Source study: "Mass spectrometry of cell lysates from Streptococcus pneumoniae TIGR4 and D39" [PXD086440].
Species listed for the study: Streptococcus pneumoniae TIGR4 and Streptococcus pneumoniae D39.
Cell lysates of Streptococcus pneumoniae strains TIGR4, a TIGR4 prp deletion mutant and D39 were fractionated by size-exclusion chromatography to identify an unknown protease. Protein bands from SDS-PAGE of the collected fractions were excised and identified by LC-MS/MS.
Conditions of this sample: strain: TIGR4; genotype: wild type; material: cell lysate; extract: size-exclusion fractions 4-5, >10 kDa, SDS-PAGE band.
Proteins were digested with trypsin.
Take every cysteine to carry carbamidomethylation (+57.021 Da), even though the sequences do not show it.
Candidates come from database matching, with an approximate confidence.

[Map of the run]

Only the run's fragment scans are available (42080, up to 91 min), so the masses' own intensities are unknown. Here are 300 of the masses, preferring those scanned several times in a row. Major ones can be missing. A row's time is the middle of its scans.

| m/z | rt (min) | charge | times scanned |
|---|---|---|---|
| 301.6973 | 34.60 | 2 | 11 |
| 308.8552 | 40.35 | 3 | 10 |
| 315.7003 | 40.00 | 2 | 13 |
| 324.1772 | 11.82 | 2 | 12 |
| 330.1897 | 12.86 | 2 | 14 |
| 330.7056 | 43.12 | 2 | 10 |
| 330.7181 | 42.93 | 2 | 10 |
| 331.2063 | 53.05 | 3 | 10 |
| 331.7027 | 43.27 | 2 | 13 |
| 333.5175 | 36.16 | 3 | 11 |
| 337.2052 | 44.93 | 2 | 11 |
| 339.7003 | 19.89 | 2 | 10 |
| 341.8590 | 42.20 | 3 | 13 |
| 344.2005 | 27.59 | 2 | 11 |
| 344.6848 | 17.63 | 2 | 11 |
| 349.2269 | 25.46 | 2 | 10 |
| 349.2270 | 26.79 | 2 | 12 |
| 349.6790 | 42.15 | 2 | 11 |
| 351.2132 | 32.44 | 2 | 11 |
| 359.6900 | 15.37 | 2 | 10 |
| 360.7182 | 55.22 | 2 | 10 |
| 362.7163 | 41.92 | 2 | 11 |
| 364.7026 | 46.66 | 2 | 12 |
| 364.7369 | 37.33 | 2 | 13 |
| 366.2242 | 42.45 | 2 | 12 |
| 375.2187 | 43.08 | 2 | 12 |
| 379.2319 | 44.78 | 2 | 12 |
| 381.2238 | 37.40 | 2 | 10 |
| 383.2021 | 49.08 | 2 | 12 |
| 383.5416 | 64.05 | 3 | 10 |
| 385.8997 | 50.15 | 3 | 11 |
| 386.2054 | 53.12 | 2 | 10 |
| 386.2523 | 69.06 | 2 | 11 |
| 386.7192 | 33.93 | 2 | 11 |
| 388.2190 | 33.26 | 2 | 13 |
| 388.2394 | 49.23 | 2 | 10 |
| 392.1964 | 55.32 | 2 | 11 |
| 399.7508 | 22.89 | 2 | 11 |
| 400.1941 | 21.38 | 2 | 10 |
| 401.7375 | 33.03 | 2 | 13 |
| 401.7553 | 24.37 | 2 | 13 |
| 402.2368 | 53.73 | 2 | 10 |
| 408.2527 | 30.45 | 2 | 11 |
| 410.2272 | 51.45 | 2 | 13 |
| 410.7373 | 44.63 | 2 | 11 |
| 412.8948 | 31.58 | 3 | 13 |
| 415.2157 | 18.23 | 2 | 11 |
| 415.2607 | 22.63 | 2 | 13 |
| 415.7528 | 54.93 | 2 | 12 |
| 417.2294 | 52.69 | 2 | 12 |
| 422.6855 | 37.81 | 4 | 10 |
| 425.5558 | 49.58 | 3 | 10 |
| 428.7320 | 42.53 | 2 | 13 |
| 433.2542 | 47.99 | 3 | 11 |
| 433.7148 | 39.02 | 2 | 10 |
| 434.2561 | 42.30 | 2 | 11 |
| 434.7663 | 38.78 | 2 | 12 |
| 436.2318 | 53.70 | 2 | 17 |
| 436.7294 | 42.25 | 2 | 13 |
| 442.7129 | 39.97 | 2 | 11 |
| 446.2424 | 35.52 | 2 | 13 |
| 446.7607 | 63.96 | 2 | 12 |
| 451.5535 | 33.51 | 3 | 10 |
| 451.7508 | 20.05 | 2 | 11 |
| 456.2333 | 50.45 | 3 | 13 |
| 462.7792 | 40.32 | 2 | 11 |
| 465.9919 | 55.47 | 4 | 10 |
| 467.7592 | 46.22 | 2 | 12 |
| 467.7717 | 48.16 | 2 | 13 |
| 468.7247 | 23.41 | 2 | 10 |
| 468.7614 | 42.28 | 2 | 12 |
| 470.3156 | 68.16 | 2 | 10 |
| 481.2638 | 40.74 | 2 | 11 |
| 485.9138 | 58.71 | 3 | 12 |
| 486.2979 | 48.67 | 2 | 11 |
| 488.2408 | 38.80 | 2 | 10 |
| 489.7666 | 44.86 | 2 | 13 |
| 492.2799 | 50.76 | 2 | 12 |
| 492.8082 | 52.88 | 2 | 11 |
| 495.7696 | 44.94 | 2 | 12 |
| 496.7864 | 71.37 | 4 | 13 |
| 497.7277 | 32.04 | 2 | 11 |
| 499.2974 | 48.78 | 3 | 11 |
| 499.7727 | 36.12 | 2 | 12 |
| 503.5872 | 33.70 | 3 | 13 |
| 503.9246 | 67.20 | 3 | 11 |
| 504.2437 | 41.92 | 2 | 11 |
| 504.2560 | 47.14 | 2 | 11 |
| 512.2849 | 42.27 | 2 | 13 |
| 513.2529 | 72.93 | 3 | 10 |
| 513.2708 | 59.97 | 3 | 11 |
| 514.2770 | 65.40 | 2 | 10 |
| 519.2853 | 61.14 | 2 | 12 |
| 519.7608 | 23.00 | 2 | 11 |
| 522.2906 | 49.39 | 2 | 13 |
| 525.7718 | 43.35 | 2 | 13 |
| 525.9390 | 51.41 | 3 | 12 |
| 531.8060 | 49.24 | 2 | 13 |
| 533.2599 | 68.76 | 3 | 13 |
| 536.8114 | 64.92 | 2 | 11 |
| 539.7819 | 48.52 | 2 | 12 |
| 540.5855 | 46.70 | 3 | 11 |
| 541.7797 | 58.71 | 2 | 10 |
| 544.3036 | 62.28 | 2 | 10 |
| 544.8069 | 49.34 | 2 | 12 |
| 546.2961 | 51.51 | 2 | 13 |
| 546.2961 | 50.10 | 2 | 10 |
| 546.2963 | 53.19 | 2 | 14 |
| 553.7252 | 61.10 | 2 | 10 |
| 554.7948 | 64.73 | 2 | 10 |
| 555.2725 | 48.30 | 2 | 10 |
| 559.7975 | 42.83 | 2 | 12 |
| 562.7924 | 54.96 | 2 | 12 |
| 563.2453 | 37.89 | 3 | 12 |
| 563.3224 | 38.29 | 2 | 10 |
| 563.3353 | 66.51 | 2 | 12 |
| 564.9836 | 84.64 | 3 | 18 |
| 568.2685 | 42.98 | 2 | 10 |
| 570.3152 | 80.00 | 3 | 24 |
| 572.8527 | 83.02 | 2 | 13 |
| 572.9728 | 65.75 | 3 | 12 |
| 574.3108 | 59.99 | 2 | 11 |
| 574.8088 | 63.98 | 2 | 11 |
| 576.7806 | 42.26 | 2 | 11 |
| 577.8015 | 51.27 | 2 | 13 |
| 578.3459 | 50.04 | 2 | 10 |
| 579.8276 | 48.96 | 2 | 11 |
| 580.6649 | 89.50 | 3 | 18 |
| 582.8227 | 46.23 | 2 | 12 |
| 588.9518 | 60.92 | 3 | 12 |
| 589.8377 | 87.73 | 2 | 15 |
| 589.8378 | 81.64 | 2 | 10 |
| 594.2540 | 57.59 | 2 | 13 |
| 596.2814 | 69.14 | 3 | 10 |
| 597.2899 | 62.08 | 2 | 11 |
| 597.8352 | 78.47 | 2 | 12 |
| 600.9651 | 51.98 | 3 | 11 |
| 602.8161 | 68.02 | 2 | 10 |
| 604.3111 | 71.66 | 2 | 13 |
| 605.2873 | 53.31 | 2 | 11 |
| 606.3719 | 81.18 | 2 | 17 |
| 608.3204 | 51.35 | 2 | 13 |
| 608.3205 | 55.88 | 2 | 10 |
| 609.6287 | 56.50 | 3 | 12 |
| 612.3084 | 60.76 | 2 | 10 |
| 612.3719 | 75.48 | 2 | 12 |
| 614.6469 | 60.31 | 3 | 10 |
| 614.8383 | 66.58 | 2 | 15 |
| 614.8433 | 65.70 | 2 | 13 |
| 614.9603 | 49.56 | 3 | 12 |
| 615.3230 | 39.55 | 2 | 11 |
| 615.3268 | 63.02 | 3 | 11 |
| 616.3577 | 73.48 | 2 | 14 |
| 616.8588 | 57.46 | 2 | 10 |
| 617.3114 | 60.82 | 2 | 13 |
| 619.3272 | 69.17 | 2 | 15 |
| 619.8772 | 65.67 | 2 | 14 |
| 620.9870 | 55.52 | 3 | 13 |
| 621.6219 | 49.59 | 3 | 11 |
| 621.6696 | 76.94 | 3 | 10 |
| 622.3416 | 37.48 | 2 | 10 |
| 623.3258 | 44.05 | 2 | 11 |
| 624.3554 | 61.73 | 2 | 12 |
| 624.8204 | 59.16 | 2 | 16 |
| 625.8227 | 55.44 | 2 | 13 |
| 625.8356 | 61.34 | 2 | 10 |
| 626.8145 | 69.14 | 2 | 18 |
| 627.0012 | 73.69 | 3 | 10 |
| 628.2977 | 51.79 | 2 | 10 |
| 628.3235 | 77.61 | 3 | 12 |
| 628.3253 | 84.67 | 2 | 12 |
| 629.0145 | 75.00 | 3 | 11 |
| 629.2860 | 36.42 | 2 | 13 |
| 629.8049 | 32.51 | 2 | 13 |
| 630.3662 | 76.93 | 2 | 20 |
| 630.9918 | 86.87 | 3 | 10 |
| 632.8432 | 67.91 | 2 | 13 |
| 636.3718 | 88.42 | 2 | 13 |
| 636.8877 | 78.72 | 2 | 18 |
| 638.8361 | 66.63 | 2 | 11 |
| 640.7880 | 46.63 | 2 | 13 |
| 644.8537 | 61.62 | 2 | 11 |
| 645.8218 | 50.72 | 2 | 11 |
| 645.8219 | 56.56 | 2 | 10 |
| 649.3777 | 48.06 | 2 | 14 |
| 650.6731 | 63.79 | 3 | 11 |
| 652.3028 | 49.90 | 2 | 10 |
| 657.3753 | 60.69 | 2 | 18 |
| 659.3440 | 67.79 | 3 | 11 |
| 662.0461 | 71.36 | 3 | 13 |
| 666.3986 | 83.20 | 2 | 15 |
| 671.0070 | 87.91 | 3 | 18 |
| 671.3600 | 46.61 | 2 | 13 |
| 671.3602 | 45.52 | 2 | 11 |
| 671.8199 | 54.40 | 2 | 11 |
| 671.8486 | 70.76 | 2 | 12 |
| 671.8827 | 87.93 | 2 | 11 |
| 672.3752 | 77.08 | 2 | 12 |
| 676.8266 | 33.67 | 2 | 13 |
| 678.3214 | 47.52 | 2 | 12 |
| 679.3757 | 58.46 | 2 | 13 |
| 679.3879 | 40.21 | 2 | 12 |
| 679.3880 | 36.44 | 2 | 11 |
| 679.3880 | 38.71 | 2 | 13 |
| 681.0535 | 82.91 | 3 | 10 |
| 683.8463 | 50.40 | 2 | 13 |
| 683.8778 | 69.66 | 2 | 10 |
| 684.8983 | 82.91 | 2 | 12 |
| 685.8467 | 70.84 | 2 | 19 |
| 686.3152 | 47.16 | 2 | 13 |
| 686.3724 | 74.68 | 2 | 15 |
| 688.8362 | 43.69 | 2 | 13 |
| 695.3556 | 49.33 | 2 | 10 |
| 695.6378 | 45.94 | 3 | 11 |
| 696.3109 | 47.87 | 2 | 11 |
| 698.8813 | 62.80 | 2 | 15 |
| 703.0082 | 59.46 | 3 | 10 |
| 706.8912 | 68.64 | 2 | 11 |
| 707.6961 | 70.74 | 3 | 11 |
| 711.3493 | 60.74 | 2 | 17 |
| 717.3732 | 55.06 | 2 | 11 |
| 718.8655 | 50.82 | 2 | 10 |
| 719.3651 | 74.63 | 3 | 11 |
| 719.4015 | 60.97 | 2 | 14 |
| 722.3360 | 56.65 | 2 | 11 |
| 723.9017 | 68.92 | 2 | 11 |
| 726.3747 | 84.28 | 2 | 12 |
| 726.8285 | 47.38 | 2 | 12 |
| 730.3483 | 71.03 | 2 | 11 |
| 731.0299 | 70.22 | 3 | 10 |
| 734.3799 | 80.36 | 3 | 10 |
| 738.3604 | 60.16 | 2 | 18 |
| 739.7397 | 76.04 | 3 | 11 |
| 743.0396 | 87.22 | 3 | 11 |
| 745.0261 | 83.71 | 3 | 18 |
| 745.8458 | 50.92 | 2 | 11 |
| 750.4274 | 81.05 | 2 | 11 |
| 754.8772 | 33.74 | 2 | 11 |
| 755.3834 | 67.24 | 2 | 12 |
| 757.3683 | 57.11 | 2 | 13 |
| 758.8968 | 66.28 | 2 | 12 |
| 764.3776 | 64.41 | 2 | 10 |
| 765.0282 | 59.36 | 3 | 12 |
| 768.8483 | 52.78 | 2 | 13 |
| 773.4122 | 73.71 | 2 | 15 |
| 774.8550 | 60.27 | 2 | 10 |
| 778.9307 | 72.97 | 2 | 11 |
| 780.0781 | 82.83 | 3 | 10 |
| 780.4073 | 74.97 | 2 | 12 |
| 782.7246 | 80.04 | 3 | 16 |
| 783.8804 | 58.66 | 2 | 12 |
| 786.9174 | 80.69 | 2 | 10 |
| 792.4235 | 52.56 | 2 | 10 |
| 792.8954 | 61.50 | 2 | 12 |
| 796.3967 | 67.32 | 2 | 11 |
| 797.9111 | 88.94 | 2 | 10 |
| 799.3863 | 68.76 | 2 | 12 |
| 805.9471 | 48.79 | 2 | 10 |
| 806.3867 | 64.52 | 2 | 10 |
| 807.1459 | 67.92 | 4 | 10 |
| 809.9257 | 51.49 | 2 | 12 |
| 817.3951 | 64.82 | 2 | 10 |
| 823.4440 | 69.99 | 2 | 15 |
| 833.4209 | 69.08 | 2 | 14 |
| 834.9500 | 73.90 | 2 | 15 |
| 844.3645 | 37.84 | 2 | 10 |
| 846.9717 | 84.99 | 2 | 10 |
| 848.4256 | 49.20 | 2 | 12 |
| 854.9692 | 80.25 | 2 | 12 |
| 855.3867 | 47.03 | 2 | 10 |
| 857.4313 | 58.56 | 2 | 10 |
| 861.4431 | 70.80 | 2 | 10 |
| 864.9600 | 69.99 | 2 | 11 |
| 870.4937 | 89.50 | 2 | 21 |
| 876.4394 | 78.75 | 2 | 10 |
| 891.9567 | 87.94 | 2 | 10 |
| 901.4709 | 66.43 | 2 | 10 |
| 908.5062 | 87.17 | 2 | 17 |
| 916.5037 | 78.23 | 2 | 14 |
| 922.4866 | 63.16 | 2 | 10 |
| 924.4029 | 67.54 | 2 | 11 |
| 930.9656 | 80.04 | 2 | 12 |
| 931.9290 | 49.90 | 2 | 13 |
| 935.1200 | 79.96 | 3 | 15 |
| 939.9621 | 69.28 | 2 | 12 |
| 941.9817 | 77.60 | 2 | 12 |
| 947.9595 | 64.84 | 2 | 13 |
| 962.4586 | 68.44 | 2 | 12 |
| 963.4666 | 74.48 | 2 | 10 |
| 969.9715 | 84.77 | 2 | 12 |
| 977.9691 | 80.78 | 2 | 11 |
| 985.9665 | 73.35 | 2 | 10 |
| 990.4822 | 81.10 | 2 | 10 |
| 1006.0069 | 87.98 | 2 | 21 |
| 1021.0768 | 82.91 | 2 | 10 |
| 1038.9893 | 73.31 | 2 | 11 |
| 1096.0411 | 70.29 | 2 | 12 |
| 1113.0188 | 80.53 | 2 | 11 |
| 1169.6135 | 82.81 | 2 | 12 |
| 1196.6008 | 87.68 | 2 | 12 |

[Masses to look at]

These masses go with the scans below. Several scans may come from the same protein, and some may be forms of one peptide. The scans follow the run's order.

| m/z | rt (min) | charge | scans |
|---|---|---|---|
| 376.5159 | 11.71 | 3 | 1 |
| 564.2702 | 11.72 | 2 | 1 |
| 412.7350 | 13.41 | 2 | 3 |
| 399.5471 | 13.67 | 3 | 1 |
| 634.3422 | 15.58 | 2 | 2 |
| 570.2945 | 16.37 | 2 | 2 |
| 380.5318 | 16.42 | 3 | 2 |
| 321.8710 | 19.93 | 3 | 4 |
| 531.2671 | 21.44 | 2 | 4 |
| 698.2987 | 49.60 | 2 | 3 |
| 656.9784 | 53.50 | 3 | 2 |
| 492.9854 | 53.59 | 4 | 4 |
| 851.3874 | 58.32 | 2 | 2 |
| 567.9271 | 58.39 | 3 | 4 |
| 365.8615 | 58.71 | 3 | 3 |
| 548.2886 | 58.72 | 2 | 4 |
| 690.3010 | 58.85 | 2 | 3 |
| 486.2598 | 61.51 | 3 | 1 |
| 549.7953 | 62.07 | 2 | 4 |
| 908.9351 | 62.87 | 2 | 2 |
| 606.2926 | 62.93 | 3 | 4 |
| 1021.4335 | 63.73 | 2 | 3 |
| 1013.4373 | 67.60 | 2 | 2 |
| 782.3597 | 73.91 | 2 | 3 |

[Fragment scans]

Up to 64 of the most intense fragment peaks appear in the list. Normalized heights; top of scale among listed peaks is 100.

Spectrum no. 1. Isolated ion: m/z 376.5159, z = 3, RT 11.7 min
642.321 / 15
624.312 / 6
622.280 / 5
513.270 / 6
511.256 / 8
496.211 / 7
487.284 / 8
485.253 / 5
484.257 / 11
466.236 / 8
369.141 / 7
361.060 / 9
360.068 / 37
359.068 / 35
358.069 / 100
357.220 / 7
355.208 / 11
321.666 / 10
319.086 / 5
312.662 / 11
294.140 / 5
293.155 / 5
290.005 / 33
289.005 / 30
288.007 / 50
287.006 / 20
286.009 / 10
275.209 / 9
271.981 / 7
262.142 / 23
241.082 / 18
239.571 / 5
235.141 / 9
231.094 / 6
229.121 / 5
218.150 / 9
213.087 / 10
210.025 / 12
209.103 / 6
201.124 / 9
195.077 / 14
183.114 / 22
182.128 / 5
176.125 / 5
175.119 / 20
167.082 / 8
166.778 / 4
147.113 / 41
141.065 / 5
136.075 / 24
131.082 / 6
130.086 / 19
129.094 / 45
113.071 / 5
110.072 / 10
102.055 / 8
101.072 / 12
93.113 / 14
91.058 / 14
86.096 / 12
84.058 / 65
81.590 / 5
Identified fragments: [(147.113, "y1 +K"), (218.150, "y2 +A"), (355.208, "y3 +H"), (484.257, "y4 +E"), (293.155, "y5^2 +T"), (642.321, "y6 +G"), (321.666, "y6^2"), (130.086, "y1-17"), (201.124, "y2-17"), (466.236, "y4-18"), (624.312, "y6-18"), (312.662, "y6-18^2"), (241.082, "b2-18"), (369.141, "b3-18"), (102.055, "a1"), (231.094, "a2"), (101.072, "Q immonium"), (110.072, "H immonium")]
Best hit: EEQVGTEHAK (0.99)

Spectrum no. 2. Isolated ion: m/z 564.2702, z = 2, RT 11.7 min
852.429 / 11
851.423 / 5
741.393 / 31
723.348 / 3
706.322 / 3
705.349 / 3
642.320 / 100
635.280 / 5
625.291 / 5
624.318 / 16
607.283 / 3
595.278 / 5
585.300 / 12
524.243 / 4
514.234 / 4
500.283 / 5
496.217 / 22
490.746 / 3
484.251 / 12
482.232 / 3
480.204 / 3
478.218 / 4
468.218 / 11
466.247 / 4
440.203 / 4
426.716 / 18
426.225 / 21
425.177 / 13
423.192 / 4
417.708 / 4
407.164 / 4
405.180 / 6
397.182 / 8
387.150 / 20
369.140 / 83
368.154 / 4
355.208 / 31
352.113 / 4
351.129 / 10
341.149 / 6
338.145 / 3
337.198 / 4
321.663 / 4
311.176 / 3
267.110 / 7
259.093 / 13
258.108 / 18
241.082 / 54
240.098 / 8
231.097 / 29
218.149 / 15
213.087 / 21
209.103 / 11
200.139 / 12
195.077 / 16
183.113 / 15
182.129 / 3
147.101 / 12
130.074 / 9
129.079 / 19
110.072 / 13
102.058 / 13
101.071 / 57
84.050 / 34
The same neutral mass as scan 1, at another charge and at about the same time. Shared peaks include scan 1's y2, y3, y4, y6 and y6^2.
Identified fragments: [(218.149, "y2 +AK"), (355.208, "y3 +H"), (484.251, "y4 +E"), (585.300, "y5 +T"), (642.320, "y6 +G"), (321.663, "y6^2"), (741.393, "y7 +V"), (259.093, "b2 +EE"), (387.150, "b3 +Q"), (200.139, "y2-18"), (337.198, "y3-18"), (625.291, "y6-17"), (852.429, "y8-17"), (426.225, "y8-18^2"), (426.716, "y8-17^2"), (490.746, "y9-18^2"), (241.082, "b2-18"), (369.140, "b3-18"), (231.097, "a2"), (209.103, "int HA"), (240.098, "int EQ-18"), (258.108, "int EQ"), (267.110, "int EH"), (338.145, "int EHA"), (368.154, "int TEH"), (425.177, "int GTEH"), (101.071, "Q immonium"), (110.072, "H immonium")]
Best hit: EEQVGTEHAK (0.99)

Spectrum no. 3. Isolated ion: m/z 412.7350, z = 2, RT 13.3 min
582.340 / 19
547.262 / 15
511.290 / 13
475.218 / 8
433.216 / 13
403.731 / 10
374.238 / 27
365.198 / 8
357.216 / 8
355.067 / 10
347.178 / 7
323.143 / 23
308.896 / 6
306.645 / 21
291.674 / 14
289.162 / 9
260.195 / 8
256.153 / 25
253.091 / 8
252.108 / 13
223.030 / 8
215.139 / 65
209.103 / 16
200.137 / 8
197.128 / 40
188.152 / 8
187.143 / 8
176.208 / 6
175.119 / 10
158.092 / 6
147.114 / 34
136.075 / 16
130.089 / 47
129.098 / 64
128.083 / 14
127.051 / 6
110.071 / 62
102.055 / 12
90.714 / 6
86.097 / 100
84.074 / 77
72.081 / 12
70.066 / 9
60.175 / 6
Identified fragments: [(147.114, "y1 +K"), (260.195, "y2 +I"), (374.238, "y3 +N"), (511.290, "y4 +H"), (256.153, "y4^2"), (582.340, "y5 +A"), (291.674, "y5^2"), (130.089, "y1-17"), (357.216, "y3-17"), (433.216, "b4-18"), (547.262, "b5-18"), (102.055, "a1"), (215.139, "a2"), (403.731, "p-18^2"), (209.103, "int AH"), (252.108, "int HN"), (86.097, "L/I immonium"), (110.071, "H immonium")]
Best hit: ELAHNIK (0.95)

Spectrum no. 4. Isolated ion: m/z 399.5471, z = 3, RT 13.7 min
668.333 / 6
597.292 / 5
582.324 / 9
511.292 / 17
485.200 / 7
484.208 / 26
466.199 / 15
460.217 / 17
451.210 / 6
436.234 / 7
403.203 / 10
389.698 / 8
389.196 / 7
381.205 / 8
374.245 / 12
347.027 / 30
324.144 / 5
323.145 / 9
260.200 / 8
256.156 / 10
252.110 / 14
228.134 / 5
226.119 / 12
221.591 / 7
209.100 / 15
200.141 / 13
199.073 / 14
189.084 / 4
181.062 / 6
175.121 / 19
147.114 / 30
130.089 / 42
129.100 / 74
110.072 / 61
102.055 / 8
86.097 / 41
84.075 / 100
Relative to scan 3, this peptide measures about 372.16 Da heavier. Shared peaks include that scan's y1, y2, y3 and y4^2.
Identified fragments: [(147.114, "y1 +K"), (260.200, "y2 +I"), (374.245, "y3 +N"), (256.156, "y4^2 +H"), (130.089, "y1-17"), (484.208, "b4-18"), (485.200, "b4-17"), (597.292, "b5-18"), (668.333, "b6-18"), (403.203, "b7-18^2"), (460.217, "b8-18^2"), (102.055, "a1"), (252.110, "int HN"), (436.234, "int LAHN"), (86.097, "L/I immonium"), (110.072, "H immonium")]
Best hit: EDKELAHNIK (0.90)

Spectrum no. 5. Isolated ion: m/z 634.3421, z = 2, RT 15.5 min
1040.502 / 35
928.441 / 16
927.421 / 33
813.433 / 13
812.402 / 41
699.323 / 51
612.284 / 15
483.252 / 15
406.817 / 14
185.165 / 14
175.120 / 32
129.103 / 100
Identified fragments: [(175.120, "y1 +R"), (483.252, "y4 +HNG"), (612.284, "y5 +E"), (699.323, "y6 +S"), (812.402, "y7 +I"), (927.421, "y8 +D"), (1040.502, "y9 +I")]
Best hit: KVIDISEHNGR (0.99)

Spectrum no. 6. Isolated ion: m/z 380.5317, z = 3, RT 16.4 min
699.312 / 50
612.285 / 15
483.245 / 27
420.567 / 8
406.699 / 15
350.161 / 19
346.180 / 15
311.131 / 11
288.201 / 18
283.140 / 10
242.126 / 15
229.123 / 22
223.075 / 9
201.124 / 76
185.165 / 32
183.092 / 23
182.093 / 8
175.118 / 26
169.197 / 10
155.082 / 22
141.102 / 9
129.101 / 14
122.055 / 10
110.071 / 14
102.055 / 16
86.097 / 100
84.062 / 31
Against scan 5, the neutral mass is about 128.10 Da lighter. Shared peaks include scan 5's y1, y4, y5 and y6.
Identified fragments: [(175.118, "y1 +R"), (346.180, "y3 +NG"), (483.245, "y4 +H"), (242.126, "y4^2"), (612.285, "y5 +E"), (699.312, "y6 +S"), (350.161, "y6^2"), (406.699, "y7^2 +I"), (185.165, "a2"), (201.124, "int IS"), (86.097, "L/I immonium"), (102.055, "E immonium"), (110.071, "H immonium")]
Best hit: VIDISEHNGR (0.99)

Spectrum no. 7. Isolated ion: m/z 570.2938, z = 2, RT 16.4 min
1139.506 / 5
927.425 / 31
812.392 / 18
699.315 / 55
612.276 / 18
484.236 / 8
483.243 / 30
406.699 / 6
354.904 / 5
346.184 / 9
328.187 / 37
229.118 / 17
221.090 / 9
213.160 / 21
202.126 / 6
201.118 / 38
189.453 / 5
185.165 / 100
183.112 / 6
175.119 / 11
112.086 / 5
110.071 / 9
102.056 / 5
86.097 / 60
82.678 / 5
Same neutral mass as scan 6, at another charge and at about the same time. The peaks in common include scan 6's y1, y3, y4, y5, y6 and y7^2.
Identified fragments: [(175.119, "y1 +R"), (346.184, "y3 +NG"), (483.243, "y4 +H"), (612.276, "y5 +E"), (699.315, "y6 +S"), (812.392, "y7 +I"), (406.699, "y7^2"), (927.425, "y8 +D"), (213.160, "b2 +VI"), (328.187, "b3 +D"), (185.165, "a2"), (229.118, "int ID"), (86.097, "L/I immonium"), (102.056, "E immonium"), (110.071, "H immonium"), (112.086, "R-17 immonium")]
Best hit: VIDISEHNGR (0.99)

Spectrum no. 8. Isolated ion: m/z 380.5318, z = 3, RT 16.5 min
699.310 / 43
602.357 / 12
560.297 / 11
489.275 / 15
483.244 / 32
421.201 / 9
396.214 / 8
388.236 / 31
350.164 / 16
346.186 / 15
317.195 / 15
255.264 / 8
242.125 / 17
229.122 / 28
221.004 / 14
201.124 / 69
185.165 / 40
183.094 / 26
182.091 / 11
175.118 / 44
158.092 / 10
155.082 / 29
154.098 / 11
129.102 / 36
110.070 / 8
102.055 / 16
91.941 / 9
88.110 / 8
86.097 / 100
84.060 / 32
Same precursor as scan 6 and at about the same time. The peaks in common include scan 6's y1, y3, y4, y4^2, y6 and y6^2.
Identified fragments: [(175.118, "y1 +R"), (346.186, "y3 +NG"), (483.244, "y4 +H"), (242.125, "y4^2"), (699.310, "y6 +SE"), (350.164, "y6^2"), (158.092, "y1-17"), (185.165, "a2"), (201.124, "int IS"), (86.097, "L/I immonium"), (102.055, "E immonium"), (110.070, "H immonium")]
Best hit: VIDISEHNGR (0.90)

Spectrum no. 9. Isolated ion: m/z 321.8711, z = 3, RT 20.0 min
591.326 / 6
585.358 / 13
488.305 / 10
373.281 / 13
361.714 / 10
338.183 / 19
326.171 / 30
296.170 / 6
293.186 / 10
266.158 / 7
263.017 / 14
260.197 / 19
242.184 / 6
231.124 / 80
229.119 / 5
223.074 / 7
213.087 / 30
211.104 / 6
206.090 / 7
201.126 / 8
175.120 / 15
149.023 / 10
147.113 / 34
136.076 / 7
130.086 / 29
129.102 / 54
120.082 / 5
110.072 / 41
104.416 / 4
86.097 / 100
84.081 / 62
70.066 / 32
Identified fragments: [(147.113, "y1 +K"), (260.197, "y2 +L"), (373.281, "y3 +I"), (488.305, "y4 +D"), (585.358, "y5 +P"), (293.186, "y5^2"), (361.714, "y6^2 +H"), (242.184, "b2 +LK"), (591.326, "b5 +HPD"), (296.170, "b5^2"), (129.102, "y1-18"), (130.086, "y1-17"), (213.087, "int PD"), (229.119, "int DI"), (326.171, "int PDI"), (70.066, "P immonium"), (84.081, "K-17 immonium"), (86.097, "L/I immonium"), (110.072, "H immonium")]
Best hit: LKHPDILK (0.99)

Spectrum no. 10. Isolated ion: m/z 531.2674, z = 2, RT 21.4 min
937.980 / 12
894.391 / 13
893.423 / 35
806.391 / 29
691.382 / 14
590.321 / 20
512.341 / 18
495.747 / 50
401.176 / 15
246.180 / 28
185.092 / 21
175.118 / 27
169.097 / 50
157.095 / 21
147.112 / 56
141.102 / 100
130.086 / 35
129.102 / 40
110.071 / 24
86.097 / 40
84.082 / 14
Identified fragments: [(147.112, "y1 +K"), (246.180, "y2 +V"), (590.321, "y5 +GTW"), (691.382, "y6 +T"), (806.391, "y7 +D"), (893.423, "y8 +S"), (495.747, "y9^2 +P"), (169.097, "b2 +AP"), (129.102, "y1-18"), (130.086, "y1-17"), (141.102, "a2"), (157.095, "int PS-28"), (185.092, "int PS"), (84.082, "K-17 immonium")]
Best hit: APSDTGTWVK (0.99)

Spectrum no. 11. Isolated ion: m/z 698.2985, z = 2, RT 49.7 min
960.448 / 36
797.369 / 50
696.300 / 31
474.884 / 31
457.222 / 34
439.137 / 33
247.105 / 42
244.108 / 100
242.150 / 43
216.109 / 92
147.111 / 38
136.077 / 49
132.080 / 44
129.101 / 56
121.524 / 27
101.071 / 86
Identified fragments: [(147.111, "y1 +K"), (244.108, "b2 +GW"), (129.101, "y1-18"), (797.369, "y7-64"), (216.109, "a2"), (101.071, "Q immonium"), (136.077, "Y immonium")]
Best hit: GWQYTSSEYM[+15.9949]K (0.60)

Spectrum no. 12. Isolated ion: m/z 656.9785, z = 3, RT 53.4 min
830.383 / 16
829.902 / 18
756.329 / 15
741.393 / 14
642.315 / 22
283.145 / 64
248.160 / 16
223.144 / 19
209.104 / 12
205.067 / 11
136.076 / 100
Identified fragments: [(642.315, "y6"), (741.393, "y7 +V"), (829.902, "y14^2"), (283.145, "a2"), (209.104, "int HA"), (136.076, "Y immonium")]
Best hit: YFFNNREEQVGTEHAK (0.60)

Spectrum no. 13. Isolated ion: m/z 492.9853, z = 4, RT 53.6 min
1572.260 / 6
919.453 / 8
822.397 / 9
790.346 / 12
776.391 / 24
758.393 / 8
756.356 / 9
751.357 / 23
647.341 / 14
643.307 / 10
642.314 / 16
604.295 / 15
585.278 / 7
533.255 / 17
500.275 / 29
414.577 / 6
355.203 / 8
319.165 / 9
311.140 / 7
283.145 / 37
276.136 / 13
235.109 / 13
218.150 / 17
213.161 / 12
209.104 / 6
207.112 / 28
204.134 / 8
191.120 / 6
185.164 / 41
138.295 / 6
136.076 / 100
Against scan 1, this peptide measures about 841.39 Da heavier. The peaks in common include that scan's y2, y3 and y6.
Identified fragments: [(218.150, "y2 +AK"), (355.203, "y3 +H"), (642.314, "y6 +GTE"), (756.356, "y13^2"), (311.140, "b2 +YF"), (283.145, "a2"), (136.076, "Y immonium")]
Best hit: YFFNNREEQVGTEHAK (0.90)

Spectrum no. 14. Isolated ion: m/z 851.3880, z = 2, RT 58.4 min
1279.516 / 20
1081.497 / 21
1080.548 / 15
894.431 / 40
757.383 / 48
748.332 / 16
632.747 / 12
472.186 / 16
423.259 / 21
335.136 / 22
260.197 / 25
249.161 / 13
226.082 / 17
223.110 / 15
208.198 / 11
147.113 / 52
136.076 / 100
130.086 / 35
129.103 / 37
Identified fragments: [(147.113, "y1 +K"), (260.197, "y2 +L"), (423.259, "y3 +Y"), (757.383, "y6 +GNY"), (894.431, "y7 +H"), (1279.516, "b10"), (129.103, "y1-18"), (130.086, "y1-17"), (223.110, "a2"), (335.136, "int GNY"), (136.076, "Y immonium")]
Best hit: YSQNEWHGNYYLK (0.90)

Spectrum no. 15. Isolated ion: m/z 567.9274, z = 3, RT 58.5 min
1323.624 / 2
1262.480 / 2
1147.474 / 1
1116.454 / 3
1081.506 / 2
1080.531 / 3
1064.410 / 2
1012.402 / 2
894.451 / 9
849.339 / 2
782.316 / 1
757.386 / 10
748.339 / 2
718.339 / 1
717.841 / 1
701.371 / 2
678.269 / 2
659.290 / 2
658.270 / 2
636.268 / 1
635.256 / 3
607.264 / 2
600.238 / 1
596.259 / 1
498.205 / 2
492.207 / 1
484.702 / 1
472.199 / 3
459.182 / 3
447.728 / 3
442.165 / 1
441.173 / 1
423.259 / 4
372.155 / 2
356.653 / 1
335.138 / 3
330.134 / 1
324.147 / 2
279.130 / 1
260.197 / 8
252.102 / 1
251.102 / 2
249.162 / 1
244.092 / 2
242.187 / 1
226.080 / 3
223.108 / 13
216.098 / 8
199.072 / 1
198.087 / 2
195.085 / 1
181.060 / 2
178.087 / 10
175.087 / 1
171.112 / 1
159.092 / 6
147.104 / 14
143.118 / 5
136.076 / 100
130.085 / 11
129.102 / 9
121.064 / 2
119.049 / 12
Same neutral mass as scan 14, in a different charge state and at about the same time. Shared peaks include that scan's y2, y3, y6 and y7.
Identified fragments: [(260.197, "y2 +LK"), (423.259, "y3 +Y"), (757.386, "y6 +GNY"), (894.451, "y7 +H"), (447.728, "y7^2"), (1080.531, "y8 +W"), (1323.624, "y10 +NE"), (251.102, "b2 +YS"), (1116.454, "b9"), (129.102, "y1-18"), (130.085, "y1-17"), (242.187, "y2-18"), (1262.480, "b10-17"), (223.108, "a2"), (198.087, "int SQ-18"), (216.098, "int SQ"), (244.092, "int NE"), (324.147, "int WH"), (335.138, "int GNY"), (372.155, "int QNE"), (459.182, "int SQNE"), (136.076, "Y immonium"), (159.092, "W immonium")]
Best hit: YSQNEWHGNYYLK (0.99)

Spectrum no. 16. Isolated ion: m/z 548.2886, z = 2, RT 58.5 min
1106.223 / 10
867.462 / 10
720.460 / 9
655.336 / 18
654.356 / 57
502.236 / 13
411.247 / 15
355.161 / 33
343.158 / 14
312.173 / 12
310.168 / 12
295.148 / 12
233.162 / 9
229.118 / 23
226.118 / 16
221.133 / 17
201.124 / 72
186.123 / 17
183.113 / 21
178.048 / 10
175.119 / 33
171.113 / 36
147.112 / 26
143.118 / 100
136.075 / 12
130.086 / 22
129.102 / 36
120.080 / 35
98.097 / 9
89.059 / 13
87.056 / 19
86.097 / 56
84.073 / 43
Identified fragments: [(175.119, "y1 +R"), (312.173, "y2 +H"), (411.247, "y3 +V"), (654.356, "y5 +GW"), (867.462, "y7 +NV"), (229.118, "b2 +DL"), (343.158, "b3 +N"), (295.148, "y2-17"), (201.124, "a2"), (86.097, "L/I immonium"), (87.056, "N immonium")]
Best hit: DLNVGWVHR (0.99)

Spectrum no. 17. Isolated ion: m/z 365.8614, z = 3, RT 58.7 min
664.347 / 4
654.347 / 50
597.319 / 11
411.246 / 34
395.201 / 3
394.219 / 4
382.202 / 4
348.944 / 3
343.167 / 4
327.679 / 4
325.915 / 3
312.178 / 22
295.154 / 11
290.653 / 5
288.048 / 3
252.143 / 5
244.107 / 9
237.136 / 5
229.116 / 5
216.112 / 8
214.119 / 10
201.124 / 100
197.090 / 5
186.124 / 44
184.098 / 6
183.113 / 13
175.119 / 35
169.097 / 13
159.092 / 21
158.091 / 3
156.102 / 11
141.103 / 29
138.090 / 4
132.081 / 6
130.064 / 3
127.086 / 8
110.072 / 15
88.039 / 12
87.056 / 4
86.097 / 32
The same neutral mass as scan 16, at another charge and at about the same time. Shared peaks include scan 16's b2, b3, y1, y2, y3 and y5.
Identified fragments: [(175.119, "y1 +R"), (312.178, "y2 +H"), (411.246, "y3 +V"), (597.319, "y4 +W"), (654.347, "y5 +G"), (327.679, "y5^2"), (229.116, "b2 +DL"), (343.167, "b3 +N"), (158.091, "y1-17"), (295.154, "y2-17"), (394.219, "y3-17"), (290.653, "y4-17^2"), (88.039, "a1"), (201.124, "a2"), (186.124, "int NV-28"), (214.119, "int NV"), (216.112, "int GW-28"), (237.136, "int VH"), (244.107, "int GW"), (86.097, "L/I immonium"), (87.056, "N immonium"), (110.072, "H immonium"), (159.092, "W immonium")]
Best hit: DLNVGWVHR (0.99)

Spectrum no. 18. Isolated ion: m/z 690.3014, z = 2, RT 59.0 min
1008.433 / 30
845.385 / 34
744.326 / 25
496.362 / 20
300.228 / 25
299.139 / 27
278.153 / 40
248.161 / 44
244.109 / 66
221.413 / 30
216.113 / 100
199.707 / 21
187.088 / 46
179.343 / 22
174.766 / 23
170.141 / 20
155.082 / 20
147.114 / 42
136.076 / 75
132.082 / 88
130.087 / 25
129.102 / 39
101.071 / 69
Identified fragments: [(147.114, "y1 +K"), (278.153, "y2 +M"), (744.326, "y6"), (845.385, "y7 +T"), (1008.433, "y8 +Y"), (244.109, "b2 +GW"), (129.102, "y1-18"), (130.087, "y1-17"), (216.113, "a2"), (101.071, "Q immonium"), (136.076, "Y immonium")]
Best hit: GWQYTSSEYMK (0.99)

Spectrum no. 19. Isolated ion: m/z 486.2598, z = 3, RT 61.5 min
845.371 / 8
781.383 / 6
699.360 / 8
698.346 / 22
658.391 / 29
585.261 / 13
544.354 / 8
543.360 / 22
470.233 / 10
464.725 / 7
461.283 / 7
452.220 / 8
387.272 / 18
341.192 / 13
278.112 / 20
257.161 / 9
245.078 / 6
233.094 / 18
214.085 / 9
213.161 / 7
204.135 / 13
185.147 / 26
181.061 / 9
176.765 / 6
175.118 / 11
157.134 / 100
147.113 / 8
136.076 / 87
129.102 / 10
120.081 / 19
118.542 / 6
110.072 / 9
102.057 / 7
Identified fragments: [(175.118, "y1 +R"), (387.272, "y3 +IV"), (543.360, "y5 +GV"), (658.391, "y6 +D"), (213.161, "b2 +VI"), (257.161, "y2-17"), (781.383, "b7-18"), (102.057, "E immonium")]
Best hit: VIDENEVDGVIVR (0.90)
Probably co-isolated: AIYNFM[+15.9949]LDEHGK, charge 3, m/z 485.23; its peaks: y1 147.113, y2 204.135, y3 341.192, y4 470.233, y5 585.261, y6 698.346

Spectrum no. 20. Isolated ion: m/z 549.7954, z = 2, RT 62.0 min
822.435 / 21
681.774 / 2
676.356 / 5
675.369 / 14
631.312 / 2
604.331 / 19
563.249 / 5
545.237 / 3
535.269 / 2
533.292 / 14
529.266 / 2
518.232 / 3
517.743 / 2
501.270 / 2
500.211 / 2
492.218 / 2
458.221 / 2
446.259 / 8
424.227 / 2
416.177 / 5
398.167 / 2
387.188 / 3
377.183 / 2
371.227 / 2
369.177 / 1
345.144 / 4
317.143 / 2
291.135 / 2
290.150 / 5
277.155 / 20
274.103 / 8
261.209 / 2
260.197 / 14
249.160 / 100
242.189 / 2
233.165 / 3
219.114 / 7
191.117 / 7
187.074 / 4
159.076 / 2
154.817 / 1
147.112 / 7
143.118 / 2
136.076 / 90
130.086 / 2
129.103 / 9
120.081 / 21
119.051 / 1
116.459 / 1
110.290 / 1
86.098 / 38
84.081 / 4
Identified fragments: [(147.112, "y1 +K"), (260.197, "y2 +L"), (446.259, "y4 +GE"), (533.292, "y5 +S"), (604.331, "y6 +A"), (675.369, "y7 +A"), (822.435, "y8 +F"), (277.155, "b2 +YI"), (424.227, "b3 +F"), (129.103, "y1-18"), (130.086, "y1-17"), (242.189, "y2-18"), (371.227, "y3-18"), (249.160, "a2"), (159.076, "int AS"), (191.117, "int FA-28"), (219.114, "int FA"), (274.103, "int SGE"), (290.150, "int FAA"), (377.183, "int FAAS"), (387.188, "int SGEL"), (84.081, "K-17 immonium"), (86.098, "L/I immonium"), (120.081, "F immonium"), (136.076, "Y immonium")]
Best hit: YIFAASGELK (0.99)

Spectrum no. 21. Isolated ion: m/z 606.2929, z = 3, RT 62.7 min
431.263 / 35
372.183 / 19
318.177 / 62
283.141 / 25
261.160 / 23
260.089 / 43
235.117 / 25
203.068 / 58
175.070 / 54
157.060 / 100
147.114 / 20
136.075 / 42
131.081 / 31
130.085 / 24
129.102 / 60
Identified fragments: [(147.114, "y1 +K"), (261.160, "y2 +N"), (131.081, "y2^2"), (318.177, "y3 +G"), (431.263, "y4 +I"), (203.068, "b2 +SD"), (260.089, "b3 +G"), (129.102, "y1-18"), (130.085, "y1-17"), (175.070, "a2"), (136.075, "Y immonium")]
Best hit: SDGAYAHQEWQLIGNK (0.90)

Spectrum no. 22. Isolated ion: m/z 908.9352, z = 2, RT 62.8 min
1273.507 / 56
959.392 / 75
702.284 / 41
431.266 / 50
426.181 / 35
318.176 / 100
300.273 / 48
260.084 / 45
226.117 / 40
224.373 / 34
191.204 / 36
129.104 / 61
Same neutral mass as scan 21, in a different charge state and at about the same time. Recurring here: that scan's b3, y3 and y4.
Identified fragments: [(318.176, "y3 +GNK"), (431.266, "y4 +I"), (260.084, "b3 +SDG"), (702.284, "b7"), (959.392, "b9 +QE"), (1273.507, "b11 +WQ"), (129.104, "y1-18")]
Best hit: SDGAYAHQEWQLIGNK (0.90)

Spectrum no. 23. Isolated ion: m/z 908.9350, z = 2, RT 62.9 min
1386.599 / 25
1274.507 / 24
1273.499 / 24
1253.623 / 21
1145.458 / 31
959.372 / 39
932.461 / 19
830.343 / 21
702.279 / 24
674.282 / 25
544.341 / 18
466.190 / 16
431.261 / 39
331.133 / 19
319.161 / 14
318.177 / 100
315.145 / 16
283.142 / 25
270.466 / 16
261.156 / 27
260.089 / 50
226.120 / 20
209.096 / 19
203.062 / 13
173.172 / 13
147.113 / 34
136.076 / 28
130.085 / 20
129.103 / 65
Same precursor as scan 22 and at about the same time. Recurring here: that scan's b3, b7, b9, b11, y3 and y4.
Identified fragments: [(147.113, "y1 +K"), (261.156, "y2 +N"), (318.177, "y3 +G"), (431.261, "y4 +I"), (544.341, "y5 +L"), (203.062, "b2 +SD"), (260.089, "b3 +G"), (702.279, "b7"), (830.343, "b8 +Q"), (959.372, "b9 +E"), (1145.458, "b10 +W"), (1273.499, "b11 +Q"), (1386.599, "b12 +L"), (129.103, "y1-18"), (130.085, "y1-17"), (674.282, "a7"), (315.145, "int WQ"), (136.076, "Y immonium"), (1274.507, "b11 M+1")]
Best hit: SDGAYAHQEWQLIGNK (0.99)

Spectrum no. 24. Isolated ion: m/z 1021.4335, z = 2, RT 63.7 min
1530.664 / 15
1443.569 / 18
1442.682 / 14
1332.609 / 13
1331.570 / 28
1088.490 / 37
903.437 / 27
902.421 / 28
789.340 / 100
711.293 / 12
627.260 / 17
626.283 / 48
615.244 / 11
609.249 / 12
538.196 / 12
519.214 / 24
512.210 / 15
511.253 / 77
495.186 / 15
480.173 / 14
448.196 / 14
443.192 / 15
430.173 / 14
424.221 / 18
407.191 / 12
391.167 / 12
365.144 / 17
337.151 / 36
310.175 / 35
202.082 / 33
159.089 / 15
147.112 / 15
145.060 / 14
Identified fragments: [(147.112, "y1 +K"), (310.175, "y2 +Y"), (424.221, "y3 +N"), (511.253, "y4 +S"), (626.283, "y5 +D"), (789.340, "y6 +Y"), (902.421, "y7 +I"), (1088.490, "y8 +W"), (1331.570, "y10 +NE"), (1530.664, "y12 +AQ"), (145.060, "b2 +SG"), (202.082, "b3 +G"), (365.144, "b4 +Y"), (407.191, "y3-17"), (609.249, "y5-17"), (519.214, "b6-64"), (337.151, "a4"), (430.173, "int NEW"), (480.173, "int YDSN"), (159.089, "W immonium")]
Best hit: SGGYM[+15.9949]AQNEWIYDSNYK (0.99)

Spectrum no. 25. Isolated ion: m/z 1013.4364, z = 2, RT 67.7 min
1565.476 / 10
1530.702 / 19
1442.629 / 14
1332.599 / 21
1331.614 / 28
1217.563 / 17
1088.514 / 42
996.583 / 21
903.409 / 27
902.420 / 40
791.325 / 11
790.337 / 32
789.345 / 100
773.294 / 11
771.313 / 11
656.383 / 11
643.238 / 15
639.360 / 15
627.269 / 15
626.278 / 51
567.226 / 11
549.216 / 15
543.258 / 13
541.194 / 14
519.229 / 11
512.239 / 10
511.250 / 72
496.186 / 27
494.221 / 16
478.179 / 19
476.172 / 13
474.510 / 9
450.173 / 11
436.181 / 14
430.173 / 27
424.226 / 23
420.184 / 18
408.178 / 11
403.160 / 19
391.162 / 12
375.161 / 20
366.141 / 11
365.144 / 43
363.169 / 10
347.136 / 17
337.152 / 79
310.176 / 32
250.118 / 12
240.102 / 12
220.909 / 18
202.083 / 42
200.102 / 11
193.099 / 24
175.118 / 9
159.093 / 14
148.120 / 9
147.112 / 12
Against scan 24, this peptide measures about 15.99 Da lighter. Recurring here: that scan's y1, y2, y3, y4, y5, y6, y7 and y8.
Identified fragments: [(147.112, "y1 +K"), (310.176, "y2 +Y"), (424.226, "y3 +N"), (511.250, "y4 +S"), (626.278, "y5 +D"), (789.345, "y6 +Y"), (902.420, "y7 +I"), (1088.514, "y8 +W"), (1217.563, "y9 +E"), (1331.614, "y10 +N"), (1530.702, "y12 +AQ"), (202.083, "b3 +SGG"), (365.144, "b4 +Y"), (496.186, "b5 +M"), (567.226, "b6 +A"), (494.221, "y4-17"), (1442.629, "y11-17"), (347.136, "b4-18"), (478.179, "b5-18"), (549.216, "b6-18"), (791.325, "b8-18"), (337.152, "a4"), (200.102, "int AQ"), (430.173, "int NEW"), (543.258, "int NEWI"), (159.093, "W immonium")]
Best hit: SGGYMAQNEWIYDSNYK (0.99)

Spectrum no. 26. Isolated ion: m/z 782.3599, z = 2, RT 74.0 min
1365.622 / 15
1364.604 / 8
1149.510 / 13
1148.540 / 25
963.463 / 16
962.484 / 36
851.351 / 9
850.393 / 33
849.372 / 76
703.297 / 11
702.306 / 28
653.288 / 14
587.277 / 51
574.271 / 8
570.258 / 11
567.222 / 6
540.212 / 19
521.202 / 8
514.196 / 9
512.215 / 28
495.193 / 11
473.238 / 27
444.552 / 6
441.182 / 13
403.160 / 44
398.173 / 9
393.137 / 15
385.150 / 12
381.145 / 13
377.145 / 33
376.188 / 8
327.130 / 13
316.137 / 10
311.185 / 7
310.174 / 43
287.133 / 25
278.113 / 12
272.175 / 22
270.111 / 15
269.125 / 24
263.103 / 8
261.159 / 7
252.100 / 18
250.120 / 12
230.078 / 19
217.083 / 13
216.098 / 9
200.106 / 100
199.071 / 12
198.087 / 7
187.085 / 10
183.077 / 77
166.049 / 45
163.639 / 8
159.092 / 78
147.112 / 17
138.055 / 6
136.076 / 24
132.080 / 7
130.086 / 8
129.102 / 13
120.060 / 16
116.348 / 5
Identified fragments: [(147.112, "y1 +K"), (310.174, "y2 +Y"), (473.238, "y3 +Y"), (587.277, "y4 +N"), (702.306, "y5 +D"), (849.372, "y6 +F"), (1148.540, "y8 +WI"), (1364.604, "y10 +SE"), (200.106, "b2 +AQ"), (287.133, "b3 +S"), (129.102, "y1-18"), (130.086, "y1-17"), (570.258, "y4-17"), (183.077, "b2-17"), (269.125, "b3-18"), (270.111, "b3-17"), (198.087, "int QS-18"), (199.071, "int SE-18"), (216.098, "int QS"), (217.083, "int SE"), (261.159, "int IF"), (263.103, "int FD"), (278.113, "int NY"), (327.130, "int YY"), (377.145, "int FDN"), (385.150, "int SEW-18"), (393.137, "int DNY"), (403.160, "int SEW"), (136.076, "Y immonium"), (159.092, "W immonium")]
Best hit: AQSEWIFDNYYK (0.99)

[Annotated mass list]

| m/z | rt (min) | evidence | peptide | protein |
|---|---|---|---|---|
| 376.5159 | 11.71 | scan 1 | EEQVGTEHAK | lytC |
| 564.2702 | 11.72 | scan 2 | EEQVGTEHAK | lytC |
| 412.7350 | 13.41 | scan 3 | ELAHNIK | lytC |
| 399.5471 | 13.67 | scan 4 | EDKELAHNIK | lytC |
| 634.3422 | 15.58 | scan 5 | KVIDISEHNGR | lytC |
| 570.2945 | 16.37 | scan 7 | VIDISEHNGR | lytC |
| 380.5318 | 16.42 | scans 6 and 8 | VIDISEHNGR | lytC |
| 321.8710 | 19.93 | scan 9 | LKHPDILK | lytC |
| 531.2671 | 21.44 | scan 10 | APSDTGTWVK | lytC |
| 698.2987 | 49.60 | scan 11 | GWQYTSSEYM[+15.9949]K (uncertain) | lytC, if the peptide is right |
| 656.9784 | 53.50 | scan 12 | YFFNNREEQVGTEHAK (uncertain) | lytC, if the peptide is right |
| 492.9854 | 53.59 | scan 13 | YFFNNREEQVGTEHAK | lytC |
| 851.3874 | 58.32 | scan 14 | YSQNEWHGNYYLK | lytC |
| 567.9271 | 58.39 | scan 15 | YSQNEWHGNYYLK | lytC |
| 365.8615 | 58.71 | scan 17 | DLNVGWVHR | lytC |
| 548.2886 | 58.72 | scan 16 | DLNVGWVHR | lytC |
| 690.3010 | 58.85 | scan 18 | GWQYTSSEYMK | lytC |
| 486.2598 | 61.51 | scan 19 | VIDENEVDGVIVR | lytC |
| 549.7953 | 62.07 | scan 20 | YIFAASGELK | lytC |
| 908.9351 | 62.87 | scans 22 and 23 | SDGAYAHQEWQLIGNK | lytC |
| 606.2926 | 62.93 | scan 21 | SDGAYAHQEWQLIGNK | lytC |
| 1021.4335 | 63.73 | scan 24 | SGGYM[+15.9949]AQNEWIYDSNYK | lytC |
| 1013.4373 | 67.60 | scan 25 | SGGYMAQNEWIYDSNYK | lytC |
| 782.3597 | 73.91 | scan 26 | AQSEWIFDNYYK | lytC |

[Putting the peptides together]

- Scans 1, 2, 3, 4, 5, 6, 7, 8, 9, 10, 13, 14, 15, 16, 17, 18, 19, 20, 21, 22, 23, 24, 25 and 26: 16 peptides of Lysozyme (lytC, A0A0H2XFA2). These scans cover residues 77-88, 99-128, 135-150, 250-259, 263-271, 276-302, 309-321, 328-337, 398-407, 437-444 and 468-478 of its 490 residues. Scans 11 and 12 may belong here too.